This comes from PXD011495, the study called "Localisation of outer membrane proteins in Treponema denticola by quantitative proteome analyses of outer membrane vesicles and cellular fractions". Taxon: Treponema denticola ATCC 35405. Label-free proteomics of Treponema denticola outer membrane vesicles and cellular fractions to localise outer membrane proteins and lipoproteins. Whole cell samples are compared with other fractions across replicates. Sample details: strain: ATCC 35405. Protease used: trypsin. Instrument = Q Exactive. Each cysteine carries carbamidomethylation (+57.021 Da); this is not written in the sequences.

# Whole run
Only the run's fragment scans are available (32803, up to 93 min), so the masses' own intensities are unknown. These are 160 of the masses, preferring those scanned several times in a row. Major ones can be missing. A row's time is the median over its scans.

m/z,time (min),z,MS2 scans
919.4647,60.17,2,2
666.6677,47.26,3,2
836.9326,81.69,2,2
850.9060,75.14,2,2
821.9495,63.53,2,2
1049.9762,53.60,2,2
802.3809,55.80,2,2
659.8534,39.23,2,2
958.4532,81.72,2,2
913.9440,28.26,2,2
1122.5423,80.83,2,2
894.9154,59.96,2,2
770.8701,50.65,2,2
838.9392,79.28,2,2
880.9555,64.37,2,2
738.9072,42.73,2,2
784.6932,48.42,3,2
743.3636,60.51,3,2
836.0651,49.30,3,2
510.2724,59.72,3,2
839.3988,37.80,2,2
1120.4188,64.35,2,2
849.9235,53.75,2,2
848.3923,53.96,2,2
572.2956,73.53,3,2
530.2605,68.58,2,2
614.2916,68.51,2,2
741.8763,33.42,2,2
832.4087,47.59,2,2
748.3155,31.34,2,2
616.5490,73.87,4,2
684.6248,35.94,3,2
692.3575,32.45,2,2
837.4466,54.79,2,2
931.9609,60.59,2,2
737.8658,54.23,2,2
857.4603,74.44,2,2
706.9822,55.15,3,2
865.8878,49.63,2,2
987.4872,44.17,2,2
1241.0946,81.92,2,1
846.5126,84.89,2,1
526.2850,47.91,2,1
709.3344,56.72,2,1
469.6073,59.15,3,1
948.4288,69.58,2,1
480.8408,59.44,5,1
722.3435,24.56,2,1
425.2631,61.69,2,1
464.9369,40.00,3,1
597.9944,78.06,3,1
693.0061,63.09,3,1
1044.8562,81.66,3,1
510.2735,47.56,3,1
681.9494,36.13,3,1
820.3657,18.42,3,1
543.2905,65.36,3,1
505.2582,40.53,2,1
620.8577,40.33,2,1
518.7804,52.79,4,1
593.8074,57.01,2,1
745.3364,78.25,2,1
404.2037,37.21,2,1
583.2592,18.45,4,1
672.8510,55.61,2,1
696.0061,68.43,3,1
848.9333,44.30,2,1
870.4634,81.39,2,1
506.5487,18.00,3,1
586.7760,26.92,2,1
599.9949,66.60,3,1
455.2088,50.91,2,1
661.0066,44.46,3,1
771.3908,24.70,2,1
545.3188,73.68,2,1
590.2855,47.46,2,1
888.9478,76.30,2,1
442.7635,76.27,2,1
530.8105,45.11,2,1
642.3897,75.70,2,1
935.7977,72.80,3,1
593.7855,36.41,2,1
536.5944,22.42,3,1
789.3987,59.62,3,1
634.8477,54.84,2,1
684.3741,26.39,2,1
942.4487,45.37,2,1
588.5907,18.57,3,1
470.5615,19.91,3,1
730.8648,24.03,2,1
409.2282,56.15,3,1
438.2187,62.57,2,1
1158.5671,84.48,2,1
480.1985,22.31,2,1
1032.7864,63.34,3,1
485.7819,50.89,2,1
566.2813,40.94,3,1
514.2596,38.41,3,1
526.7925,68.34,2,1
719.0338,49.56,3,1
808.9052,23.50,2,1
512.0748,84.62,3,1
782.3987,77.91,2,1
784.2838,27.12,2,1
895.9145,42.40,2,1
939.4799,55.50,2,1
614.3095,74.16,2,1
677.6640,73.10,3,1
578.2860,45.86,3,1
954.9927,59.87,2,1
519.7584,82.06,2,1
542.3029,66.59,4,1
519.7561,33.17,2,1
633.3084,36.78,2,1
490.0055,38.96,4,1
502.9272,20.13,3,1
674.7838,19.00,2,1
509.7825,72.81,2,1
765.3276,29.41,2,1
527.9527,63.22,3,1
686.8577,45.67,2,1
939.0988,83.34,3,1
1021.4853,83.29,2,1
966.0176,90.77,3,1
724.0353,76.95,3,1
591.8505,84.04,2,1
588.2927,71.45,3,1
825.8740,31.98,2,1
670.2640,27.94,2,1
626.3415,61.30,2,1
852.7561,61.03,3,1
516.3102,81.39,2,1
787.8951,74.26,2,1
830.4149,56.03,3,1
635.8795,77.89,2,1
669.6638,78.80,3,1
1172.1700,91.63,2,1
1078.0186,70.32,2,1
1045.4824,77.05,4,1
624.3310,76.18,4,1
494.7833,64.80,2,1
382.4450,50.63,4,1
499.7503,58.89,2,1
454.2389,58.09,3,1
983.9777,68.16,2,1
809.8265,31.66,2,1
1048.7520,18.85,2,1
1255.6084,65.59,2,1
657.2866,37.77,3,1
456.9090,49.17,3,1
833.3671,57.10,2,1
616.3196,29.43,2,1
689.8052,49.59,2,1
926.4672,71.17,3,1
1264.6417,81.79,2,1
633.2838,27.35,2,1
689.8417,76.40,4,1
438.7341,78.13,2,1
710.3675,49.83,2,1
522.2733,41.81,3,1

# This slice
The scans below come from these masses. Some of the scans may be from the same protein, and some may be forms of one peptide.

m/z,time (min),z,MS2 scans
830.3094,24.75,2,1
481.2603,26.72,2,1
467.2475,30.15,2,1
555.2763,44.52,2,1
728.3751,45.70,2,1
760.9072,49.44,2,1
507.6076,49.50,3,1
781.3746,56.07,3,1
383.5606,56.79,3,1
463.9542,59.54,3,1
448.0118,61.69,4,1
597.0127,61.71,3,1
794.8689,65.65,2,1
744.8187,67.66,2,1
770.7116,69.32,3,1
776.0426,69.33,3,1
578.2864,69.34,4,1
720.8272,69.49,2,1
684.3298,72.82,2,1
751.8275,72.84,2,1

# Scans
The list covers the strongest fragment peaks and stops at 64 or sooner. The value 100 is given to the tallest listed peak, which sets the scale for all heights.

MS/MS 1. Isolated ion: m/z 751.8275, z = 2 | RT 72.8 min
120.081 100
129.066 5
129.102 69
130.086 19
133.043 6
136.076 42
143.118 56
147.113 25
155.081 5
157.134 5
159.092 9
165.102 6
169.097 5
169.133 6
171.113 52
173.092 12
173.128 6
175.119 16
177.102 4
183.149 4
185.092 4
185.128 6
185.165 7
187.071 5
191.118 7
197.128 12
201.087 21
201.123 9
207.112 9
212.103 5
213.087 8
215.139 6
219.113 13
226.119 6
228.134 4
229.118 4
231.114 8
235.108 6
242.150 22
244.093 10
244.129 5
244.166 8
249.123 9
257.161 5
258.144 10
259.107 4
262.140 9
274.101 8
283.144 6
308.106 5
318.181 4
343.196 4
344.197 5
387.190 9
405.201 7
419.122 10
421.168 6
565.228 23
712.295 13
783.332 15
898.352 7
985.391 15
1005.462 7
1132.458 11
Proposed peptide: GLAEFSDAFCE[Methyl]DK
Estimated probability: 90%
From: Imidazolonepropionase (hutI, Q73RN8)
Interpreted peaks:
m/z 120.08: F immonium
m/z 129.10: y1-H2O
m/z 130.09: y1-NH3
m/z 133.04: C(cam) immonium
m/z 143.12: a2
m/z 147.11: y1
m/z 157.13: LA-CO internal
m/z 171.11: b2
m/z 173.09: AE-CO internal
m/z 185.13: LA internal
m/z 187.07: DA internal
m/z 191.12: AF-CO internal
m/z 201.09: AE internal
m/z 207.11: FS-CO internal
m/z 219.11: AF internal
m/z 235.11: FS internal
m/z 242.15: b3
m/z 244.13: y2-H2O
m/z 262.14: y2
m/z 274.10: SDA internal
m/z 308.11: FC internal
m/z 387.19: y3-H2O
m/z 405.20: y3
m/z 419.12: CE[Methyl]D internal
m/z 565.23: y4
m/z 712.30: y5
m/z 783.33: y6
m/z 898.35: y7
m/z 985.39: y8
m/z 1132.46: y9

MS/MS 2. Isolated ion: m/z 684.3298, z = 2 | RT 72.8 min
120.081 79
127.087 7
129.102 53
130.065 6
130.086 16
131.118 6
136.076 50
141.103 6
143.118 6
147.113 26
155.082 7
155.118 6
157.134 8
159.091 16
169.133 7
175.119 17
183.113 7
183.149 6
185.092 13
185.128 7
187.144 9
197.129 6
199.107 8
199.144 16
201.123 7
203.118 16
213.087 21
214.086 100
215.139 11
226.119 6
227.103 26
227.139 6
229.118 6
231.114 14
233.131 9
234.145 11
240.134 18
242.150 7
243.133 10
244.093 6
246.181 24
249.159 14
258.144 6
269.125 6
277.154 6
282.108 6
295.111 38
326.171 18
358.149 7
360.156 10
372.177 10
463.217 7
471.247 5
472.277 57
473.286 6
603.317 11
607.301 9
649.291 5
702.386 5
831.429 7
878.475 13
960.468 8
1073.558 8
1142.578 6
Proposed peptide: FM[Oxidation]IEEVMPEVK
Estimated probability: 99%
From: Imidazolonepropionase (hutI, Q73RN8)
Interpreted peaks:
m/z 120.08: F immonium
m/z 129.10: y1-H2O
m/z 130.09: y1-NH3
m/z 147.11: y1
m/z 231.11: b2-CH4SO
m/z 246.18: y2
m/z 295.11: b2
m/z 326.17: PEV internal
m/z 360.16: EVM internal
m/z 372.18: IEE internal
m/z 471.25: IEEV internal
m/z 472.28: y4
m/z 603.32: y5
m/z 702.39: y6
m/z 831.43: y7
m/z 960.47: y8
m/z 1073.56: y9

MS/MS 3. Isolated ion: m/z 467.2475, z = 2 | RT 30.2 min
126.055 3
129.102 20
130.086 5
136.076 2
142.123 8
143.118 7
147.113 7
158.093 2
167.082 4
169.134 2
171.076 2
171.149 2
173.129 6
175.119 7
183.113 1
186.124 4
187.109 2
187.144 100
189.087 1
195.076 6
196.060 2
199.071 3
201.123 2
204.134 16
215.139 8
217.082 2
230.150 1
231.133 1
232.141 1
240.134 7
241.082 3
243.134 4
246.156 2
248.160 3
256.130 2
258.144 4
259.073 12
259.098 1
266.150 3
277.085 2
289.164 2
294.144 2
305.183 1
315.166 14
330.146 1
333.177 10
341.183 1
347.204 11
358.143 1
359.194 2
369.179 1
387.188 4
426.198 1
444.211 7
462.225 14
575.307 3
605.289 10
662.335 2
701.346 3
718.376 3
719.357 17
Proposed peptide: TIGSIEEGK
Estimated probability: 99%
From: Imidazolonepropionase (hutI, Q73RN8)
Interpreted peaks:
m/z 129.10: y1-H2O
m/z 130.09: y1-NH3
m/z 147.11: y1
m/z 173.13: SI-CO internal
m/z 183.11: SI-H2O internal
m/z 186.12: y2-H2O
m/z 187.11: y2-NH3
m/z 187.14: a2
m/z 201.12: SI internal
m/z 204.13: y2
m/z 215.14: b2
m/z 240.13: IGS-H2O internal
m/z 243.13: IE internal
m/z 258.14: IGS internal
m/z 315.17: y3-H2O
m/z 333.18: y3
m/z 341.18: b4-H2O
m/z 359.19: b4
m/z 387.19: GSIE internal
m/z 444.21: y4-H2O
m/z 462.23: y4
m/z 575.31: y5
m/z 662.34: y6
m/z 701.35: y7-H2O
m/z 719.36: y7

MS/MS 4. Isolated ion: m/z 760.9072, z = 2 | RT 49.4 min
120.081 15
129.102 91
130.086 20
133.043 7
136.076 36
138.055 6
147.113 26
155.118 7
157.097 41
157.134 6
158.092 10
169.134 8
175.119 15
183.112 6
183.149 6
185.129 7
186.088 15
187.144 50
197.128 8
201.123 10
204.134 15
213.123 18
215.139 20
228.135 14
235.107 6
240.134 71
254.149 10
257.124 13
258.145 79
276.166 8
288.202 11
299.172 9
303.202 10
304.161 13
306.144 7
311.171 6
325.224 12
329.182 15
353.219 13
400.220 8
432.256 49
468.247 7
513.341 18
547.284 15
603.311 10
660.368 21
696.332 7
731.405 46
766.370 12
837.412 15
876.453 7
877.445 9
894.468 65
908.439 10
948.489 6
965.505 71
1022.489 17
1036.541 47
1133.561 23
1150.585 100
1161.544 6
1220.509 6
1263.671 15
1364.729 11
Proposed peptide: GVTINAAYAIDREK
Estimated probability: 99%
From: Imidazolonepropionase (hutI, Q73RN8)
Interpreted peaks:
m/z 129.10: a2
m/z 130.09: y1-NH3
m/z 136.08: Y immonium
m/z 147.11: y1
m/z 157.10: b2
m/z 157.13: AI-CO internal
m/z 158.09: NA-CO internal
m/z 183.11: VT-H2O internal
m/z 185.13: AI internal
m/z 186.09: NA internal
m/z 187.14: TI-CO internal
m/z 197.13: TI-H2O internal
m/z 201.12: VT internal
m/z 215.14: TI internal
m/z 228.14: IN internal
m/z 235.11: AY internal
m/z 240.13: b3-H2O
m/z 257.12: NAA internal
m/z 258.15: b3
m/z 299.17: INA internal
m/z 306.14: AAY internal
m/z 311.17: TIN-H2O internal
m/z 329.18: TIN internal
m/z 353.22: b4-H2O
m/z 400.22: TINA internal
m/z 432.26: y3
m/z 468.25: b5-NH3
m/z 547.28: y4
m/z 660.37: y5
m/z 731.41: y6
m/z 876.45: y7-H2O
m/z 877.45: y7-NH3
m/z 894.47: y7
m/z 965.51: y8
m/z 1036.54: y9
m/z 1133.56: y10-NH3
m/z 1150.59: y10
m/z 1263.67: y11
m/z 1364.73: y12

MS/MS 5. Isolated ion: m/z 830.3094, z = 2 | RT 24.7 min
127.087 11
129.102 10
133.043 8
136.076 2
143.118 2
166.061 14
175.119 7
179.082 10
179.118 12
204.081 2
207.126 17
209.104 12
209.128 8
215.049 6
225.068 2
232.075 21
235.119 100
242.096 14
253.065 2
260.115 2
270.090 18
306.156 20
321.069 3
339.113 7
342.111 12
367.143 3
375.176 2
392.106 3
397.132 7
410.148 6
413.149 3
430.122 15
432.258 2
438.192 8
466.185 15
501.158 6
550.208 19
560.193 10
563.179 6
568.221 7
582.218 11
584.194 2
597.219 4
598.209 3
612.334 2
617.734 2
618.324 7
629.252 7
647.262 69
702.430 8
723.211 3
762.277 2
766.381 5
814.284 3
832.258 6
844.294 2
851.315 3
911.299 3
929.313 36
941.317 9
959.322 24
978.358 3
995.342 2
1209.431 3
Proposed peptide: no peptide assigned

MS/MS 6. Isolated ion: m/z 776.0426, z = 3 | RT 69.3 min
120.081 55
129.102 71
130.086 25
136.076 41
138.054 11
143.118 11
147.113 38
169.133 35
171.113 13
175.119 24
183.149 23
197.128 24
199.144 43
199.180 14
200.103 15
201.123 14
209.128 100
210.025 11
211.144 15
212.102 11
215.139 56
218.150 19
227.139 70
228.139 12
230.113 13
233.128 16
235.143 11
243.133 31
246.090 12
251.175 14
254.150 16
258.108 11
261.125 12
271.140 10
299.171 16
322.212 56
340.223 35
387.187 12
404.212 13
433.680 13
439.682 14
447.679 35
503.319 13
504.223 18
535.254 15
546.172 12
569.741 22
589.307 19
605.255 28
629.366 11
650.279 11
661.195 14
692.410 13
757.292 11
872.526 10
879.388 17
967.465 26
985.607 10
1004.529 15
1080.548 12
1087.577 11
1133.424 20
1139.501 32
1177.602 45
Proposed peptide: M[Oxidation]NAHSAEHLMAISDEGITALAK
Estimated probability: 75%
Close rivals: MNAHSAEHLM[Oxidation]AISDEGITALAK - 15%
From: Imidazolonepropionase (hutI, Q73RN8)
Interpreted peaks under the best match:
m/z 129.10: y1-H2O
m/z 130.09: y1-NH3
m/z 147.11: y1
m/z 201.12: y2-NH3
m/z 218.15: y2
m/z 447.68: b8++
m/z 503.32: y5
m/z 504.22: b9++
m/z 569.74: b10++
m/z 605.26: b11++
m/z 757.29: b7
m/z 1004.53: y10

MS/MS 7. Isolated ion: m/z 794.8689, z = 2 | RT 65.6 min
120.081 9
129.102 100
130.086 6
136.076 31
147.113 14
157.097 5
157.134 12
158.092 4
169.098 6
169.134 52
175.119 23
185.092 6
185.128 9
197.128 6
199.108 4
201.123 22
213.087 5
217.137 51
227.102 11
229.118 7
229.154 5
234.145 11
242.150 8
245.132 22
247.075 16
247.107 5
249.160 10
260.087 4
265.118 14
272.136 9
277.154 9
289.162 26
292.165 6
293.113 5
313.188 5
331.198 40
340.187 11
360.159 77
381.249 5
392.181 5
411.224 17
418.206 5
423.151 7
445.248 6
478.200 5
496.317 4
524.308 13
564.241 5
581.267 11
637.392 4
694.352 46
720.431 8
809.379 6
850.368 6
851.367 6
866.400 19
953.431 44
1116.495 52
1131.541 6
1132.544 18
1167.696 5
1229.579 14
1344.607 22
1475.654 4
Proposed peptide: IMDIYSGDIYENR
Estimated probability: 99%
From: Uncharacterized protein (TDE_0252, Q73R40)
Interpreted peaks:
m/z 136.08: Y immonium
m/z 158.09: y1-NH3
m/z 175.12: y1
m/z 201.12: DI-CO internal
m/z 217.14: a2
m/z 229.12: DI internal
m/z 245.13: b2
m/z 247.08: MD internal
m/z 249.16: IY-CO internal
m/z 260.09: SGD internal
m/z 265.12: YE-CO internal
m/z 272.14: y2-NH3
m/z 277.15: IY internal
m/z 289.16: y2
m/z 293.11: YE internal
m/z 360.16: b3
m/z 392.18: DIY internal
m/z 418.21: y3
m/z 423.15: YSGD internal
m/z 564.24: y4-NH3
m/z 581.27: y4
m/z 694.35: y5
m/z 809.38: y6
m/z 866.40: y7
m/z 953.43: y8
m/z 1116.50: y9
m/z 1229.58: y10
m/z 1344.61: y11
m/z 1475.65: y12

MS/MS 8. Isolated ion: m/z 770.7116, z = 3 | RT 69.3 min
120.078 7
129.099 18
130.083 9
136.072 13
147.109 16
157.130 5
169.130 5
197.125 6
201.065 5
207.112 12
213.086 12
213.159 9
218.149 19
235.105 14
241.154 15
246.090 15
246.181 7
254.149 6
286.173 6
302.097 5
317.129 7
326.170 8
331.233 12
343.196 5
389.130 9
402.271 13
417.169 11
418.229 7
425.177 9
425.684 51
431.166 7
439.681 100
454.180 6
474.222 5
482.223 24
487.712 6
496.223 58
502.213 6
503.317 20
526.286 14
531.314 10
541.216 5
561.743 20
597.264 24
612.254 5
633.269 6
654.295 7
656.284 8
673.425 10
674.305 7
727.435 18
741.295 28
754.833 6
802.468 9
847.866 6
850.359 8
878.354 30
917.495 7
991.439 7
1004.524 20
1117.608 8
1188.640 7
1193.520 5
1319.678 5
Proposed peptide: MNAHSAEHLMAISDEGITALAK
Estimated probability: 99%
From: Imidazolonepropionase (hutI, Q73RN8)
Interpreted peaks:
m/z 218.15: y2
m/z 246.09: b2
m/z 302.10: DEG internal
m/z 317.13: b3
m/z 331.23: y3
m/z 343.20: GITA internal
m/z 389.13: SDEG internal
m/z 402.27: y4
m/z 425.18: HSAE internal
m/z 431.17: b8-NH3++
m/z 439.68: b8++
m/z 487.71: b9-NH3++
m/z 496.22: b9++
m/z 503.32: y5
m/z 541.22: b5
m/z 561.74: b10++
m/z 597.26: b11++
m/z 612.25: b6
m/z 673.43: y7
m/z 741.30: b7
m/z 754.83: b14++
m/z 802.47: y8
m/z 847.87: b16++
m/z 850.36: a8
m/z 878.35: b8
m/z 917.50: y9
m/z 991.44: b9
m/z 1004.52: y10
m/z 1117.61: y11
m/z 1188.64: y12
m/z 1193.52: b11
m/z 1319.68: y13

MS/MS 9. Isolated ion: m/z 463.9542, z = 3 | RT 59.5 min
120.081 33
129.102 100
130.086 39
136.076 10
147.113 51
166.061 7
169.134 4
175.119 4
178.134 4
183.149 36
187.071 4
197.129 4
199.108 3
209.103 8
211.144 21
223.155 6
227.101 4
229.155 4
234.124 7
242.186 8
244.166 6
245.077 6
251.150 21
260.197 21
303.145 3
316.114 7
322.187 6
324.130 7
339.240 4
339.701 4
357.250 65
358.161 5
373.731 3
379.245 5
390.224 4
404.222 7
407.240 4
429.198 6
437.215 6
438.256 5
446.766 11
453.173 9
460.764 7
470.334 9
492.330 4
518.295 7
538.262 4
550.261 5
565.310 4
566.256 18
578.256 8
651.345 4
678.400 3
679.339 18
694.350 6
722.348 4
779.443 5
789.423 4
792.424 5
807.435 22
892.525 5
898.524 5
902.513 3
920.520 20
Proposed peptide: LKLHADEIIPLK
Estimated probability: 99%
From: Imidazolonepropionase (hutI, Q73RN8)
Interpreted peaks:
m/z 129.10: y1-H2O
m/z 130.09: y1-NH3
m/z 147.11: y1
m/z 169.13: b3-H2O++
m/z 242.19: b2
m/z 260.20: y2
m/z 316.11: ADE internal
m/z 322.19: LHA internal
m/z 324.13: HAD internal
m/z 339.24: y3-H2O
m/z 339.70: b6++
m/z 357.25: y3
m/z 358.16: DEI internal
m/z 379.25: KLH internal
m/z 404.22: b7++
m/z 429.20: ADEI internal
m/z 437.22: LHAD internal
m/z 453.17: HADE internal
m/z 460.76: b8++
m/z 470.33: y4
m/z 492.33: b4
m/z 518.30: y9++
m/z 678.40: b6
m/z 779.44: a7
m/z 789.42: b7-H2O
m/z 807.44: b7
m/z 892.53: a8
m/z 898.52: y8
m/z 902.51: b8-H2O
m/z 920.52: b8

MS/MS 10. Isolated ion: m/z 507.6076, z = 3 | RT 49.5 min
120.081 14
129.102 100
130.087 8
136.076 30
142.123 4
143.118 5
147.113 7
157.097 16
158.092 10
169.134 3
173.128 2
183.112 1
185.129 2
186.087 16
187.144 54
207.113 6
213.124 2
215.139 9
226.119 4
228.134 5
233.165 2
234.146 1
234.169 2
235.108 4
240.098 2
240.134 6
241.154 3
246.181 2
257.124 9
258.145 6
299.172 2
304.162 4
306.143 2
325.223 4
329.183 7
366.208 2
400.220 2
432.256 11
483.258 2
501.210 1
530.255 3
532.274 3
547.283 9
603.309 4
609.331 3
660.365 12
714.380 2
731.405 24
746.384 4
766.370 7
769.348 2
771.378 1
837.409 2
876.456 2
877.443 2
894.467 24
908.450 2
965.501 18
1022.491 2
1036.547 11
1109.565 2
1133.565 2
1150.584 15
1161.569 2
The same neutral mass as scan 4, at another charge and at about the same time. Recurring here: that scan's y3, y4, y5, y6, y7, y8, y9 and y10.
Proposed peptide: GVTINAAYAIDREK
Estimated probability: 99%
From: Imidazolonepropionase (hutI, Q73RN8)
Interpreted peaks:
m/z 129.10: a2
m/z 130.09: y1-NH3
m/z 136.08: Y immonium
m/z 147.11: y1
m/z 157.10: b2
m/z 158.09: NA-CO internal
m/z 185.13: AI internal
m/z 186.09: NA internal
m/z 187.14: TI-CO internal
m/z 207.11: AY-CO internal
m/z 215.14: TI internal
m/z 228.13: IN internal
m/z 235.11: AY internal
m/z 240.13: b3-H2O
m/z 257.12: NAA internal
m/z 258.15: b3
m/z 299.17: INA internal
m/z 306.14: AAY internal
m/z 329.18: TIN internal
m/z 366.21: y6++
m/z 400.22: TINA internal
m/z 432.26: y3
m/z 483.26: y8++
m/z 530.26: y4-NH3
m/z 547.28: y4
m/z 609.33: b7-H2O
m/z 660.37: y5
m/z 714.38: y6-NH3
m/z 731.41: y6
m/z 876.46: y7-H2O
m/z 877.44: y7-NH3
m/z 894.47: y7
m/z 965.50: y8
m/z 1036.55: y9
m/z 1133.57: y10-NH3
m/z 1150.58: y10

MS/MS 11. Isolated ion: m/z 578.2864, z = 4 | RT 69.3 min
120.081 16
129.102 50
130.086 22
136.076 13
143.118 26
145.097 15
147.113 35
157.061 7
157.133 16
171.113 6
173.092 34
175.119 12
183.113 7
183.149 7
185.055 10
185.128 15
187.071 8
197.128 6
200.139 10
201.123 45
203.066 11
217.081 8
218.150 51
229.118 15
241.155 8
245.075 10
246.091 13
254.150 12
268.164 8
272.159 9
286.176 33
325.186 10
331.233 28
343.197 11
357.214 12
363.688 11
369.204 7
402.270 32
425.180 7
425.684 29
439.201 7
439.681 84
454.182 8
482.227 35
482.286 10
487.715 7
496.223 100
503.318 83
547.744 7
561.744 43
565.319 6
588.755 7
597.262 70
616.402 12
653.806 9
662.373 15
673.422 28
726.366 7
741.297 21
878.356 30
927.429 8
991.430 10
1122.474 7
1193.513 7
Same neutral mass as scan 8, in a different charge state and at about the same time. The peaks in common include that scan's b10++, b11, b11++, y2, y3, y4, y5 and y7.
Proposed peptide: MNAHSAEHLMAISDEGITALAK
Estimated probability: 99%
From: Imidazolonepropionase (hutI, Q73RN8)
Interpreted peaks:
m/z 129.10: y1-H2O
m/z 130.09: y1-NH3
m/z 143.12: GI-CO internal
m/z 145.10: TA-CO internal
m/z 147.11: y1
m/z 157.13: AI-CO internal
m/z 171.11: GI internal
m/z 173.09: TA internal
m/z 185.06: SD-H2O internal
m/z 185.13: AI internal
m/z 187.07: EG internal
m/z 200.14: y2-H2O
m/z 201.12: y2-NH3
m/z 203.07: SD internal
m/z 217.08: DE-CO internal
m/z 218.15: y2
m/z 245.08: DE internal
m/z 246.09: b2
m/z 254.15: AIS-H2O internal
m/z 268.16: ITA-H2O internal
m/z 272.16: AIS internal
m/z 286.18: ITA internal
m/z 331.23: y3
m/z 343.20: GITA internal
m/z 357.21: TALA internal
m/z 402.27: y4
m/z 425.18: HSAE internal
m/z 439.68: b8++
m/z 454.18: b4
m/z 487.72: b9-NH3++
m/z 496.22: b9++
m/z 503.32: y5
m/z 561.74: b10++
m/z 597.26: b11++
m/z 616.40: y6
m/z 653.81: b12++
m/z 673.42: y7
m/z 741.30: b7
m/z 878.36: b8
m/z 1122.47: b10
m/z 1193.51: b11

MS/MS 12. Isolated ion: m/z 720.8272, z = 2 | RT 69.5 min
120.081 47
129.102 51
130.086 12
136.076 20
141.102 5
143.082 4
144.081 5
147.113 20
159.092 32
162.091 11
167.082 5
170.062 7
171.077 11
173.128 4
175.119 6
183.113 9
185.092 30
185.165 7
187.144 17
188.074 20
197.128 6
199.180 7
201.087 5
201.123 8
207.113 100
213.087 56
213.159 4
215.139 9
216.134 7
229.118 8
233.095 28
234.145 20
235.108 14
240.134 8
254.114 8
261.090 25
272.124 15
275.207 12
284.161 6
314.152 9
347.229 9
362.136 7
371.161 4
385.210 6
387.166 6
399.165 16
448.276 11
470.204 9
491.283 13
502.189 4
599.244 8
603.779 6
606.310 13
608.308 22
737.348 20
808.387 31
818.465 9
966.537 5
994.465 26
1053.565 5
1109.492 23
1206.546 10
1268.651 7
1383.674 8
Proposed peptide: SFPDWAECTLSK
Estimated probability: 99%
From: Uncharacterized protein (TDE_0252, Q73R40)
Interpreted peaks:
m/z 120.08: F immonium
m/z 129.10: y1-H2O
m/z 130.09: y1-NH3
m/z 147.11: y1
m/z 159.09: W immonium
m/z 173.13: LS-CO internal
m/z 183.11: LS-H2O internal
m/z 185.09: PD-CO internal
m/z 187.14: TL-CO internal
m/z 197.13: TL-H2O internal
m/z 201.09: AE internal
m/z 201.12: LS internal
m/z 207.11: a2
m/z 213.09: PD internal
m/z 215.14: TL internal
m/z 216.13: y2-H2O
m/z 234.15: y2
m/z 235.11: b2
m/z 314.15: b3-H2O
m/z 347.23: y3
m/z 387.17: WAE internal
m/z 399.17: PDW internal
m/z 448.28: y4
m/z 470.20: PDWA internal
m/z 502.19: DWAE internal
m/z 599.24: PDWAE internal
m/z 603.78: y10++
m/z 608.31: y5
m/z 737.35: y6
m/z 808.39: y7
m/z 994.47: y8
m/z 1109.49: y9
m/z 1206.55: y10

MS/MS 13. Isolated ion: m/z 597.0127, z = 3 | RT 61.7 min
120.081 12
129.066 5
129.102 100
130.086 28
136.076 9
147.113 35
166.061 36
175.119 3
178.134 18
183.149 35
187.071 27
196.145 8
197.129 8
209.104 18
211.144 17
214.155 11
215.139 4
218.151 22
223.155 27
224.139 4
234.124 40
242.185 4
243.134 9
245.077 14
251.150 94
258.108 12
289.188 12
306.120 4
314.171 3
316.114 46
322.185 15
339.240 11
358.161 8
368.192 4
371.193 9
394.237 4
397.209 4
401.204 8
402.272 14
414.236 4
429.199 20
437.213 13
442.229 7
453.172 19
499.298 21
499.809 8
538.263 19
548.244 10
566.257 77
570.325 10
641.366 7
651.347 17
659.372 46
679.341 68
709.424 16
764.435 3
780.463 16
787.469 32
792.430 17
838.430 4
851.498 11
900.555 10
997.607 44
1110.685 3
Proposed peptide: LHADEIIPLKGAELAAK
Estimated probability: 99%
From: Imidazolonepropionase (hutI, Q73RN8)
Interpreted peaks:
m/z 129.07: GA internal
m/z 129.10: y1-H2O
m/z 130.09: y1-NH3
m/z 147.11: y1
m/z 183.15: IP-CO internal
m/z 187.07: AD internal
m/z 209.10: HA internal
m/z 211.14: IP internal
m/z 215.14: EI-CO internal
m/z 218.15: y2
m/z 223.16: a2
m/z 242.19: LK internal
m/z 243.13: EI internal
m/z 245.08: DE internal
m/z 251.15: b2
m/z 258.11: GAE internal
m/z 289.19: y3
m/z 314.17: AEL internal
m/z 316.11: ADE internal
m/z 322.19: b3
m/z 339.24: PLK internal
m/z 358.16: DEI internal
m/z 371.19: GAEL internal
m/z 394.24: y8++
m/z 402.27: y4
m/z 429.20: ADEI internal
m/z 437.21: b4
m/z 453.17: HADE internal
m/z 499.30: y10++
m/z 538.26: a5
m/z 548.24: b5-H2O
m/z 566.26: b5
m/z 641.37: y7-H2O
m/z 651.35: a6
m/z 659.37: y7
m/z 679.34: b6
m/z 764.44: a7
m/z 787.47: y8
m/z 792.43: b7
m/z 900.56: y9
m/z 997.61: y10
m/z 1110.69: y11

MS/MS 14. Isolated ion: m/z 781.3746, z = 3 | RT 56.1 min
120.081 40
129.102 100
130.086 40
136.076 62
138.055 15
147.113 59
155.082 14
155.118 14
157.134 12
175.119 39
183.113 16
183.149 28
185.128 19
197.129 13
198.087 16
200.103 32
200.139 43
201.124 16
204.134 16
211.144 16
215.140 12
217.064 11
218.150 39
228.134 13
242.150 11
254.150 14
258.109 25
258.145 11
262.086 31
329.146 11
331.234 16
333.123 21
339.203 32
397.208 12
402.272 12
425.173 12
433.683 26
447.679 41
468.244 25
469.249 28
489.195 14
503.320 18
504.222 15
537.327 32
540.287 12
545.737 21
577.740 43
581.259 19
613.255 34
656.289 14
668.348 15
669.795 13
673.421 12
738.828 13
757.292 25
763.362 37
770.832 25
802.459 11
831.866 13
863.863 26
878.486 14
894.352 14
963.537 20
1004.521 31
Against scan 11, the neutral mass is about 31.99 Da heavier. The peaks in common include scan 11's y1, y2, y3, y4, y5 and y7. Moved by the same mass, divided by the ion's charge: scan 11's b10++ to 577.74, b11++ to 613.26, b12++ to 669.80.
Proposed peptide: M[Oxidation]NAHSAEHLM[Oxidation]AISDEGITALAK
Estimated probability: 99%
From: Imidazolonepropionase (hutI, Q73RN8)
Interpreted peaks:
m/z 129.10: y1-H2O
m/z 130.09: y1-NH3
m/z 147.11: y1
m/z 198.09: b2-CH4SO
m/z 200.14: y2-H2O
m/z 201.12: y2-NH3
m/z 218.15: y2
m/z 262.09: b2
m/z 331.23: y3
m/z 333.12: b3
m/z 402.27: y4
m/z 447.68: b8++
m/z 503.32: y5
m/z 504.22: b9++
m/z 577.74: b10++
m/z 613.26: b11++
m/z 668.35: y13++
m/z 669.80: b12++
m/z 673.42: y7
m/z 757.29: b7
m/z 770.83: b14++
m/z 802.46: y8
m/z 863.86: b16++
m/z 894.35: b8
m/z 1004.52: y10

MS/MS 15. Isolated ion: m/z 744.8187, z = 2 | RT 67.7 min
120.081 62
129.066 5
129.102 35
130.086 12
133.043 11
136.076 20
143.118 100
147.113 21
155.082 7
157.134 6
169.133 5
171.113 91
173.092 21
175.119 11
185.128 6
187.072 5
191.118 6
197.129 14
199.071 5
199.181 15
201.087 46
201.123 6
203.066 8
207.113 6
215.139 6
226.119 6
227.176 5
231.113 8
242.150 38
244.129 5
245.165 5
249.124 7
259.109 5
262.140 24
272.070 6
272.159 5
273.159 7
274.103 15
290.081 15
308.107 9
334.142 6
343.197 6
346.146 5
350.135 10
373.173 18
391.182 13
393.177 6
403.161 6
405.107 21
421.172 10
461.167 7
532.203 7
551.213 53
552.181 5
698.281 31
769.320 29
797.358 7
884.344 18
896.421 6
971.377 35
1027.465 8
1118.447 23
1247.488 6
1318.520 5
Against scan 1, the neutral mass is about 14.02 Da lighter. Recurring here: that scan's b2, b3, y1 and y2. Moved by the same mass: that scan's y3 to 391.18, y4 to 551.21, y5 to 698.28, y6 to 769.32, y7 to 884.34.
Proposed peptide: GLAEFSDAFCEDK
Estimated probability: 99%
From: Imidazolonepropionase (hutI, Q73RN8)
Interpreted peaks:
m/z 120.08: F immonium
m/z 129.10: y1-H2O
m/z 130.09: y1-NH3
m/z 133.04: C(cam) immonium
m/z 143.12: a2
m/z 147.11: y1
m/z 157.13: LA-CO internal
m/z 171.11: b2
m/z 173.09: AE-CO internal
m/z 185.13: LA internal
m/z 187.07: DA internal
m/z 201.09: AE internal
m/z 203.07: SD internal
m/z 242.15: b3
m/z 244.13: y2-H2O
m/z 262.14: y2
m/z 272.07: CE-H2O internal
m/z 274.10: SDA internal
m/z 290.08: CE internal
m/z 308.11: FC internal
m/z 334.14: DAF internal
m/z 350.14: FSD internal
m/z 373.17: y3-H2O
m/z 391.18: y3
m/z 405.11: CED internal
m/z 421.17: FSDA internal
m/z 551.21: y4
m/z 698.28: y5
m/z 769.32: y6
m/z 884.34: y7
m/z 971.38: y8
m/z 1118.45: y9
m/z 1247.49: y10
m/z 1318.52: y11

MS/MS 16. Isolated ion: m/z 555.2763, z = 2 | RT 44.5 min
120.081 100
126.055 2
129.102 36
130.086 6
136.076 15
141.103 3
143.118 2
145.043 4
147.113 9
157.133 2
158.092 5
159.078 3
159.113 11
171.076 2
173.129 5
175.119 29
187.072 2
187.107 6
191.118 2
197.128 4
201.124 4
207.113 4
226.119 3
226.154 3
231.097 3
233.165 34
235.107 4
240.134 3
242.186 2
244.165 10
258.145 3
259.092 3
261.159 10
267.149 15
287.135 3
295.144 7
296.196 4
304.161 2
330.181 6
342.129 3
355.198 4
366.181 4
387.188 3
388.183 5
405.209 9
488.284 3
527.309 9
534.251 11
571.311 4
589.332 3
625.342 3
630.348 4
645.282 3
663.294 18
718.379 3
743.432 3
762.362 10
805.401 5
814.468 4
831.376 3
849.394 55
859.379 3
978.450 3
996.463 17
Proposed peptide: IFSVEETER
Estimated probability: 99%
From: Imidazolonepropionase (hutI, Q73RN8)
Interpreted peaks:
m/z 120.08: F immonium
m/z 158.09: y1-NH3
m/z 159.11: SV-CO internal
m/z 175.12: y1
m/z 187.11: SV internal
m/z 207.11: FS-CO internal
m/z 231.10: ET internal
m/z 233.17: a2
m/z 235.11: FS internal
m/z 259.09: EE internal
m/z 261.16: b2
m/z 287.14: y2-NH3
m/z 304.16: y2
m/z 330.18: b3-H2O
m/z 388.18: y3-NH3
m/z 405.21: y3
m/z 534.25: y4
m/z 645.28: y5-H2O
m/z 663.29: y5
m/z 762.36: y6
m/z 831.38: y7-H2O
m/z 849.39: y7
m/z 978.45: y8-H2O
m/z 996.46: y8

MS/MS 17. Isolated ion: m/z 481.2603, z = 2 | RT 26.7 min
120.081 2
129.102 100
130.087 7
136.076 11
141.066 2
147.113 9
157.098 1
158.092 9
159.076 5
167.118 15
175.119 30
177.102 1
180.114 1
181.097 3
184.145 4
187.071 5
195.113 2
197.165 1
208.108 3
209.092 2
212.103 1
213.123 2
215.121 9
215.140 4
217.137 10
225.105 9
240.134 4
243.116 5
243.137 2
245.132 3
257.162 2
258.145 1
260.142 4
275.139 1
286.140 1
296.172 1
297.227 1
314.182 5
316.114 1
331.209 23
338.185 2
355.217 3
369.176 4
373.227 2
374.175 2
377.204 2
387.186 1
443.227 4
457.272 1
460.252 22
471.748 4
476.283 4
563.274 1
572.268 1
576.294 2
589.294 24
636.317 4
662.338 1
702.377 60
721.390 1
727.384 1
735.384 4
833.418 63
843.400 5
Proposed peptide: KMIEEGVR
Estimated probability: 99%
From: Imidazolonepropionase (hutI, Q73RN8)
Interpreted peaks:
m/z 129.10: GV-CO internal
m/z 157.10: GV internal
m/z 158.09: y1-NH3
m/z 159.08: EG-CO internal
m/z 175.12: y1
m/z 187.07: EG internal
m/z 217.14: MI-CO internal
m/z 243.12: b2-NH3
m/z 245.13: MI internal
m/z 257.16: y2-NH3
m/z 260.14: b2
m/z 286.14: EGV internal
m/z 314.18: y3-NH3
m/z 316.11: EEG internal
m/z 331.21: y3
m/z 355.22: b3-H2O
m/z 373.23: b3
m/z 374.18: MIE internal
m/z 443.23: y4-NH3
m/z 460.25: y4
m/z 572.27: y5-NH3
m/z 589.29: y5
m/z 702.38: y6
m/z 833.42: y7

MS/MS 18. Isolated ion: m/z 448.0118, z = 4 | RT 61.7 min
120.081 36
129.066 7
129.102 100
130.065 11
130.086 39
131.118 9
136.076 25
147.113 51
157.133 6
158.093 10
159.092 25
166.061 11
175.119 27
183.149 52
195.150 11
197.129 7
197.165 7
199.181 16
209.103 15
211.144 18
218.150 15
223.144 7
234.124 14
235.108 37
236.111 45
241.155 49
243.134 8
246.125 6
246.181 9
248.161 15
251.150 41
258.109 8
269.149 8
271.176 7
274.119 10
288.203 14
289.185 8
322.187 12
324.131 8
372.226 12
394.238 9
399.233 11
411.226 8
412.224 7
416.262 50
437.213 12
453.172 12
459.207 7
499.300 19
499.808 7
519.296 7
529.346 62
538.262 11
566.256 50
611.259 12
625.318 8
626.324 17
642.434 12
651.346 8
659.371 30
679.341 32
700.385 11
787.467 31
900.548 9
The same neutral mass as scan 13, at another charge and at about the same time. Recurring here: that scan's y1, y2, y3, y7, y8, y8++, y9 and y10++.
Proposed peptide: LHADEIIPLKGAELAAK
Estimated probability: 99%
From: Imidazolonepropionase (hutI, Q73RN8)
Interpreted peaks:
m/z 129.10: y1-H2O
m/z 130.09: y1-NH3
m/z 147.11: y1
m/z 218.15: y2
m/z 251.15: b2
m/z 258.11: GAE internal
m/z 271.18: y3-H2O
m/z 289.19: y3
m/z 322.19: b3
m/z 324.13: HAD internal
m/z 394.24: y8++
m/z 437.21: b4
m/z 453.17: HADE internal
m/z 499.30: y10++
m/z 538.26: a5
m/z 566.26: b5
m/z 651.35: a6
m/z 659.37: y7
m/z 679.34: b6
m/z 787.47: y8
m/z 900.55: y9

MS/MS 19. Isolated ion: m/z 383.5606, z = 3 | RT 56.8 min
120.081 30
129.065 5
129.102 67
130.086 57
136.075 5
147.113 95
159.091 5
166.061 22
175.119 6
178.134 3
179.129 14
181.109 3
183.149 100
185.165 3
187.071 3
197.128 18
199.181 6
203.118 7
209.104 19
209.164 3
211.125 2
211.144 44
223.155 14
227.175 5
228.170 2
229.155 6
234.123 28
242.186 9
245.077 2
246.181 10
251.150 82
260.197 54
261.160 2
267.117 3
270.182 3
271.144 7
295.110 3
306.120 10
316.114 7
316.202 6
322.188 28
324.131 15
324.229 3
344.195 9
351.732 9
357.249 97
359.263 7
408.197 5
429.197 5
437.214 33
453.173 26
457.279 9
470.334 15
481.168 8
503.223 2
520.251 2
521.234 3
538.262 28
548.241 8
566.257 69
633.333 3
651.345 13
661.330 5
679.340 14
Compared with scan 9, this peptide measures about 241.18 Da lighter. Shared peaks include scan 9's y1, y2, y3 and y4. Moved by the same mass: that scan's b4 to 251.15 (b2 here), b6 to 437.21 (b4 here), b7 to 566.26 (b5 here), b8 to 679.34 (b6 here).
Proposed peptide: LHADEIIPLK
Estimated probability: 99%
From: Imidazolonepropionase (hutI, Q73RN8)
Interpreted peaks:
m/z 129.10: y1-H2O
m/z 130.09: y1-NH3
m/z 147.11: y1
m/z 179.13: y3++
m/z 181.11: HA-CO internal
m/z 183.15: IP-CO internal
m/z 187.07: AD internal
m/z 199.18: II-CO internal
m/z 209.10: HA internal
m/z 211.14: IP internal
m/z 223.16: a2
m/z 227.18: II internal
m/z 242.19: y2-H2O
m/z 245.08: DE internal
m/z 251.15: b2
m/z 260.20: y2
m/z 316.11: ADE internal
m/z 322.19: b3
m/z 324.13: HAD internal
m/z 324.23: IIP internal
m/z 357.25: y3
m/z 429.20: ADEI internal
m/z 437.21: b4
m/z 453.17: HADE internal
m/z 470.33: y4
m/z 538.26: a5
m/z 548.24: b5-H2O
m/z 566.26: b5
m/z 651.35: a6
m/z 661.33: b6-H2O
m/z 679.34: b6

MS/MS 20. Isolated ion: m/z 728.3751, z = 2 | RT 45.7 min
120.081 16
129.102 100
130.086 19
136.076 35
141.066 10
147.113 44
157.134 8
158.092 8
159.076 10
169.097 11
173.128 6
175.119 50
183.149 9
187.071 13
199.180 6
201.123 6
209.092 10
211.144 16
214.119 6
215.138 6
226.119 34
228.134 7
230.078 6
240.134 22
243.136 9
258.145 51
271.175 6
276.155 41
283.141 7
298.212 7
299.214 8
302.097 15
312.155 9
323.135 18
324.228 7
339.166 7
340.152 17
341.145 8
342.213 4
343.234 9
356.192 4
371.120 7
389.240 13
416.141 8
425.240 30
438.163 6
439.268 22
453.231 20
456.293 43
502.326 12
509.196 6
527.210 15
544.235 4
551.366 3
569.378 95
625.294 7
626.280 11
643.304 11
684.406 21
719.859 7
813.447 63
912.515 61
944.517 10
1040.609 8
Proposed peptide: ADDNKVEDIPAIR
Estimated probability: 99%
From: Uncharacterized protein (TDE_0252, Q73R40)
Interpreted peaks:
m/z 158.09: y1-NH3
m/z 159.08: a2
m/z 169.10: PA internal
m/z 175.12: y1
m/z 183.15: IP-CO internal
m/z 187.07: b2
m/z 211.14: IP internal
m/z 230.08: DN internal
m/z 271.18: y2-NH3
m/z 302.10: b3
m/z 342.21: y3-NH3
m/z 416.14: b4
m/z 439.27: y4-NH3
m/z 456.29: y4
m/z 527.21: b5-NH3
m/z 544.24: b5
m/z 569.38: y5
m/z 625.29: b6-H2O
m/z 626.28: b6-NH3
m/z 643.30: b6
m/z 684.41: y6
m/z 719.86: parent-NH3++
m/z 813.45: y7
m/z 912.52: y8
m/z 1040.61: y9

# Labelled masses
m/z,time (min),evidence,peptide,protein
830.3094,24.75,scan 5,unknown,-
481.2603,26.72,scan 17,KMIEEGVR,hutI
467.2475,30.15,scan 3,TIGSIEEGK,hutI
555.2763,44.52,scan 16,IFSVEETER,hutI
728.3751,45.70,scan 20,ADDNKVEDIPAIR,Uncharacterized protein (Q73R40)
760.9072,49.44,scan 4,GVTINAAYAIDREK,hutI
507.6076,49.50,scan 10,GVTINAAYAIDREK,hutI
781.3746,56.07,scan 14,M[Oxidation]NAHSAEHLM[Oxidation]AISDEGITALAK,hutI
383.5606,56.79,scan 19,LHADEIIPLK,hutI
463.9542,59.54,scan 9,LKLHADEIIPLK,hutI
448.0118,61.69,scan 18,LHADEIIPLKGAELAAK,hutI
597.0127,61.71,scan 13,LHADEIIPLKGAELAAK,hutI
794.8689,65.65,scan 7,IMDIYSGDIYENR,Uncharacterized protein (Q73R40)
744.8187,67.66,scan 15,GLAEFSDAFCEDK,hutI
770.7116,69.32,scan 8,MNAHSAEHLMAISDEGITALAK,hutI
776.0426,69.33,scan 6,M[Oxidation]NAHSAEHLMAISDEGITALAK (site uncertain),hutI
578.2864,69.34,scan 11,MNAHSAEHLMAISDEGITALAK,hutI
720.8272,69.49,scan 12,SFPDWAECTLSK,Uncharacterized protein (Q73R40)
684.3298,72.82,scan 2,FM[Oxidation]IEEVMPEVK,hutI
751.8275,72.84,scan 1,GLAEFSDAFCE[Methyl]DK,hutI

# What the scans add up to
- Scans 1, 2, 3, 4, 6, 8, 9, 10, 11, 13, 14, 15, 16, 17, 18 and 19: 10 peptides of Imidazolonepropionase (hutI, Q73RN8). These scans cover residues 191-201, 204-225, 237-277, 302-309 and 347-369 of its 413 residues.
- Scans 7, 12 and 20: 3 peptides of Uncharacterized protein (TDE_0252, Q73R40). These scans cover residues 24-36, 180-192 and 239-250 of its 272 residues.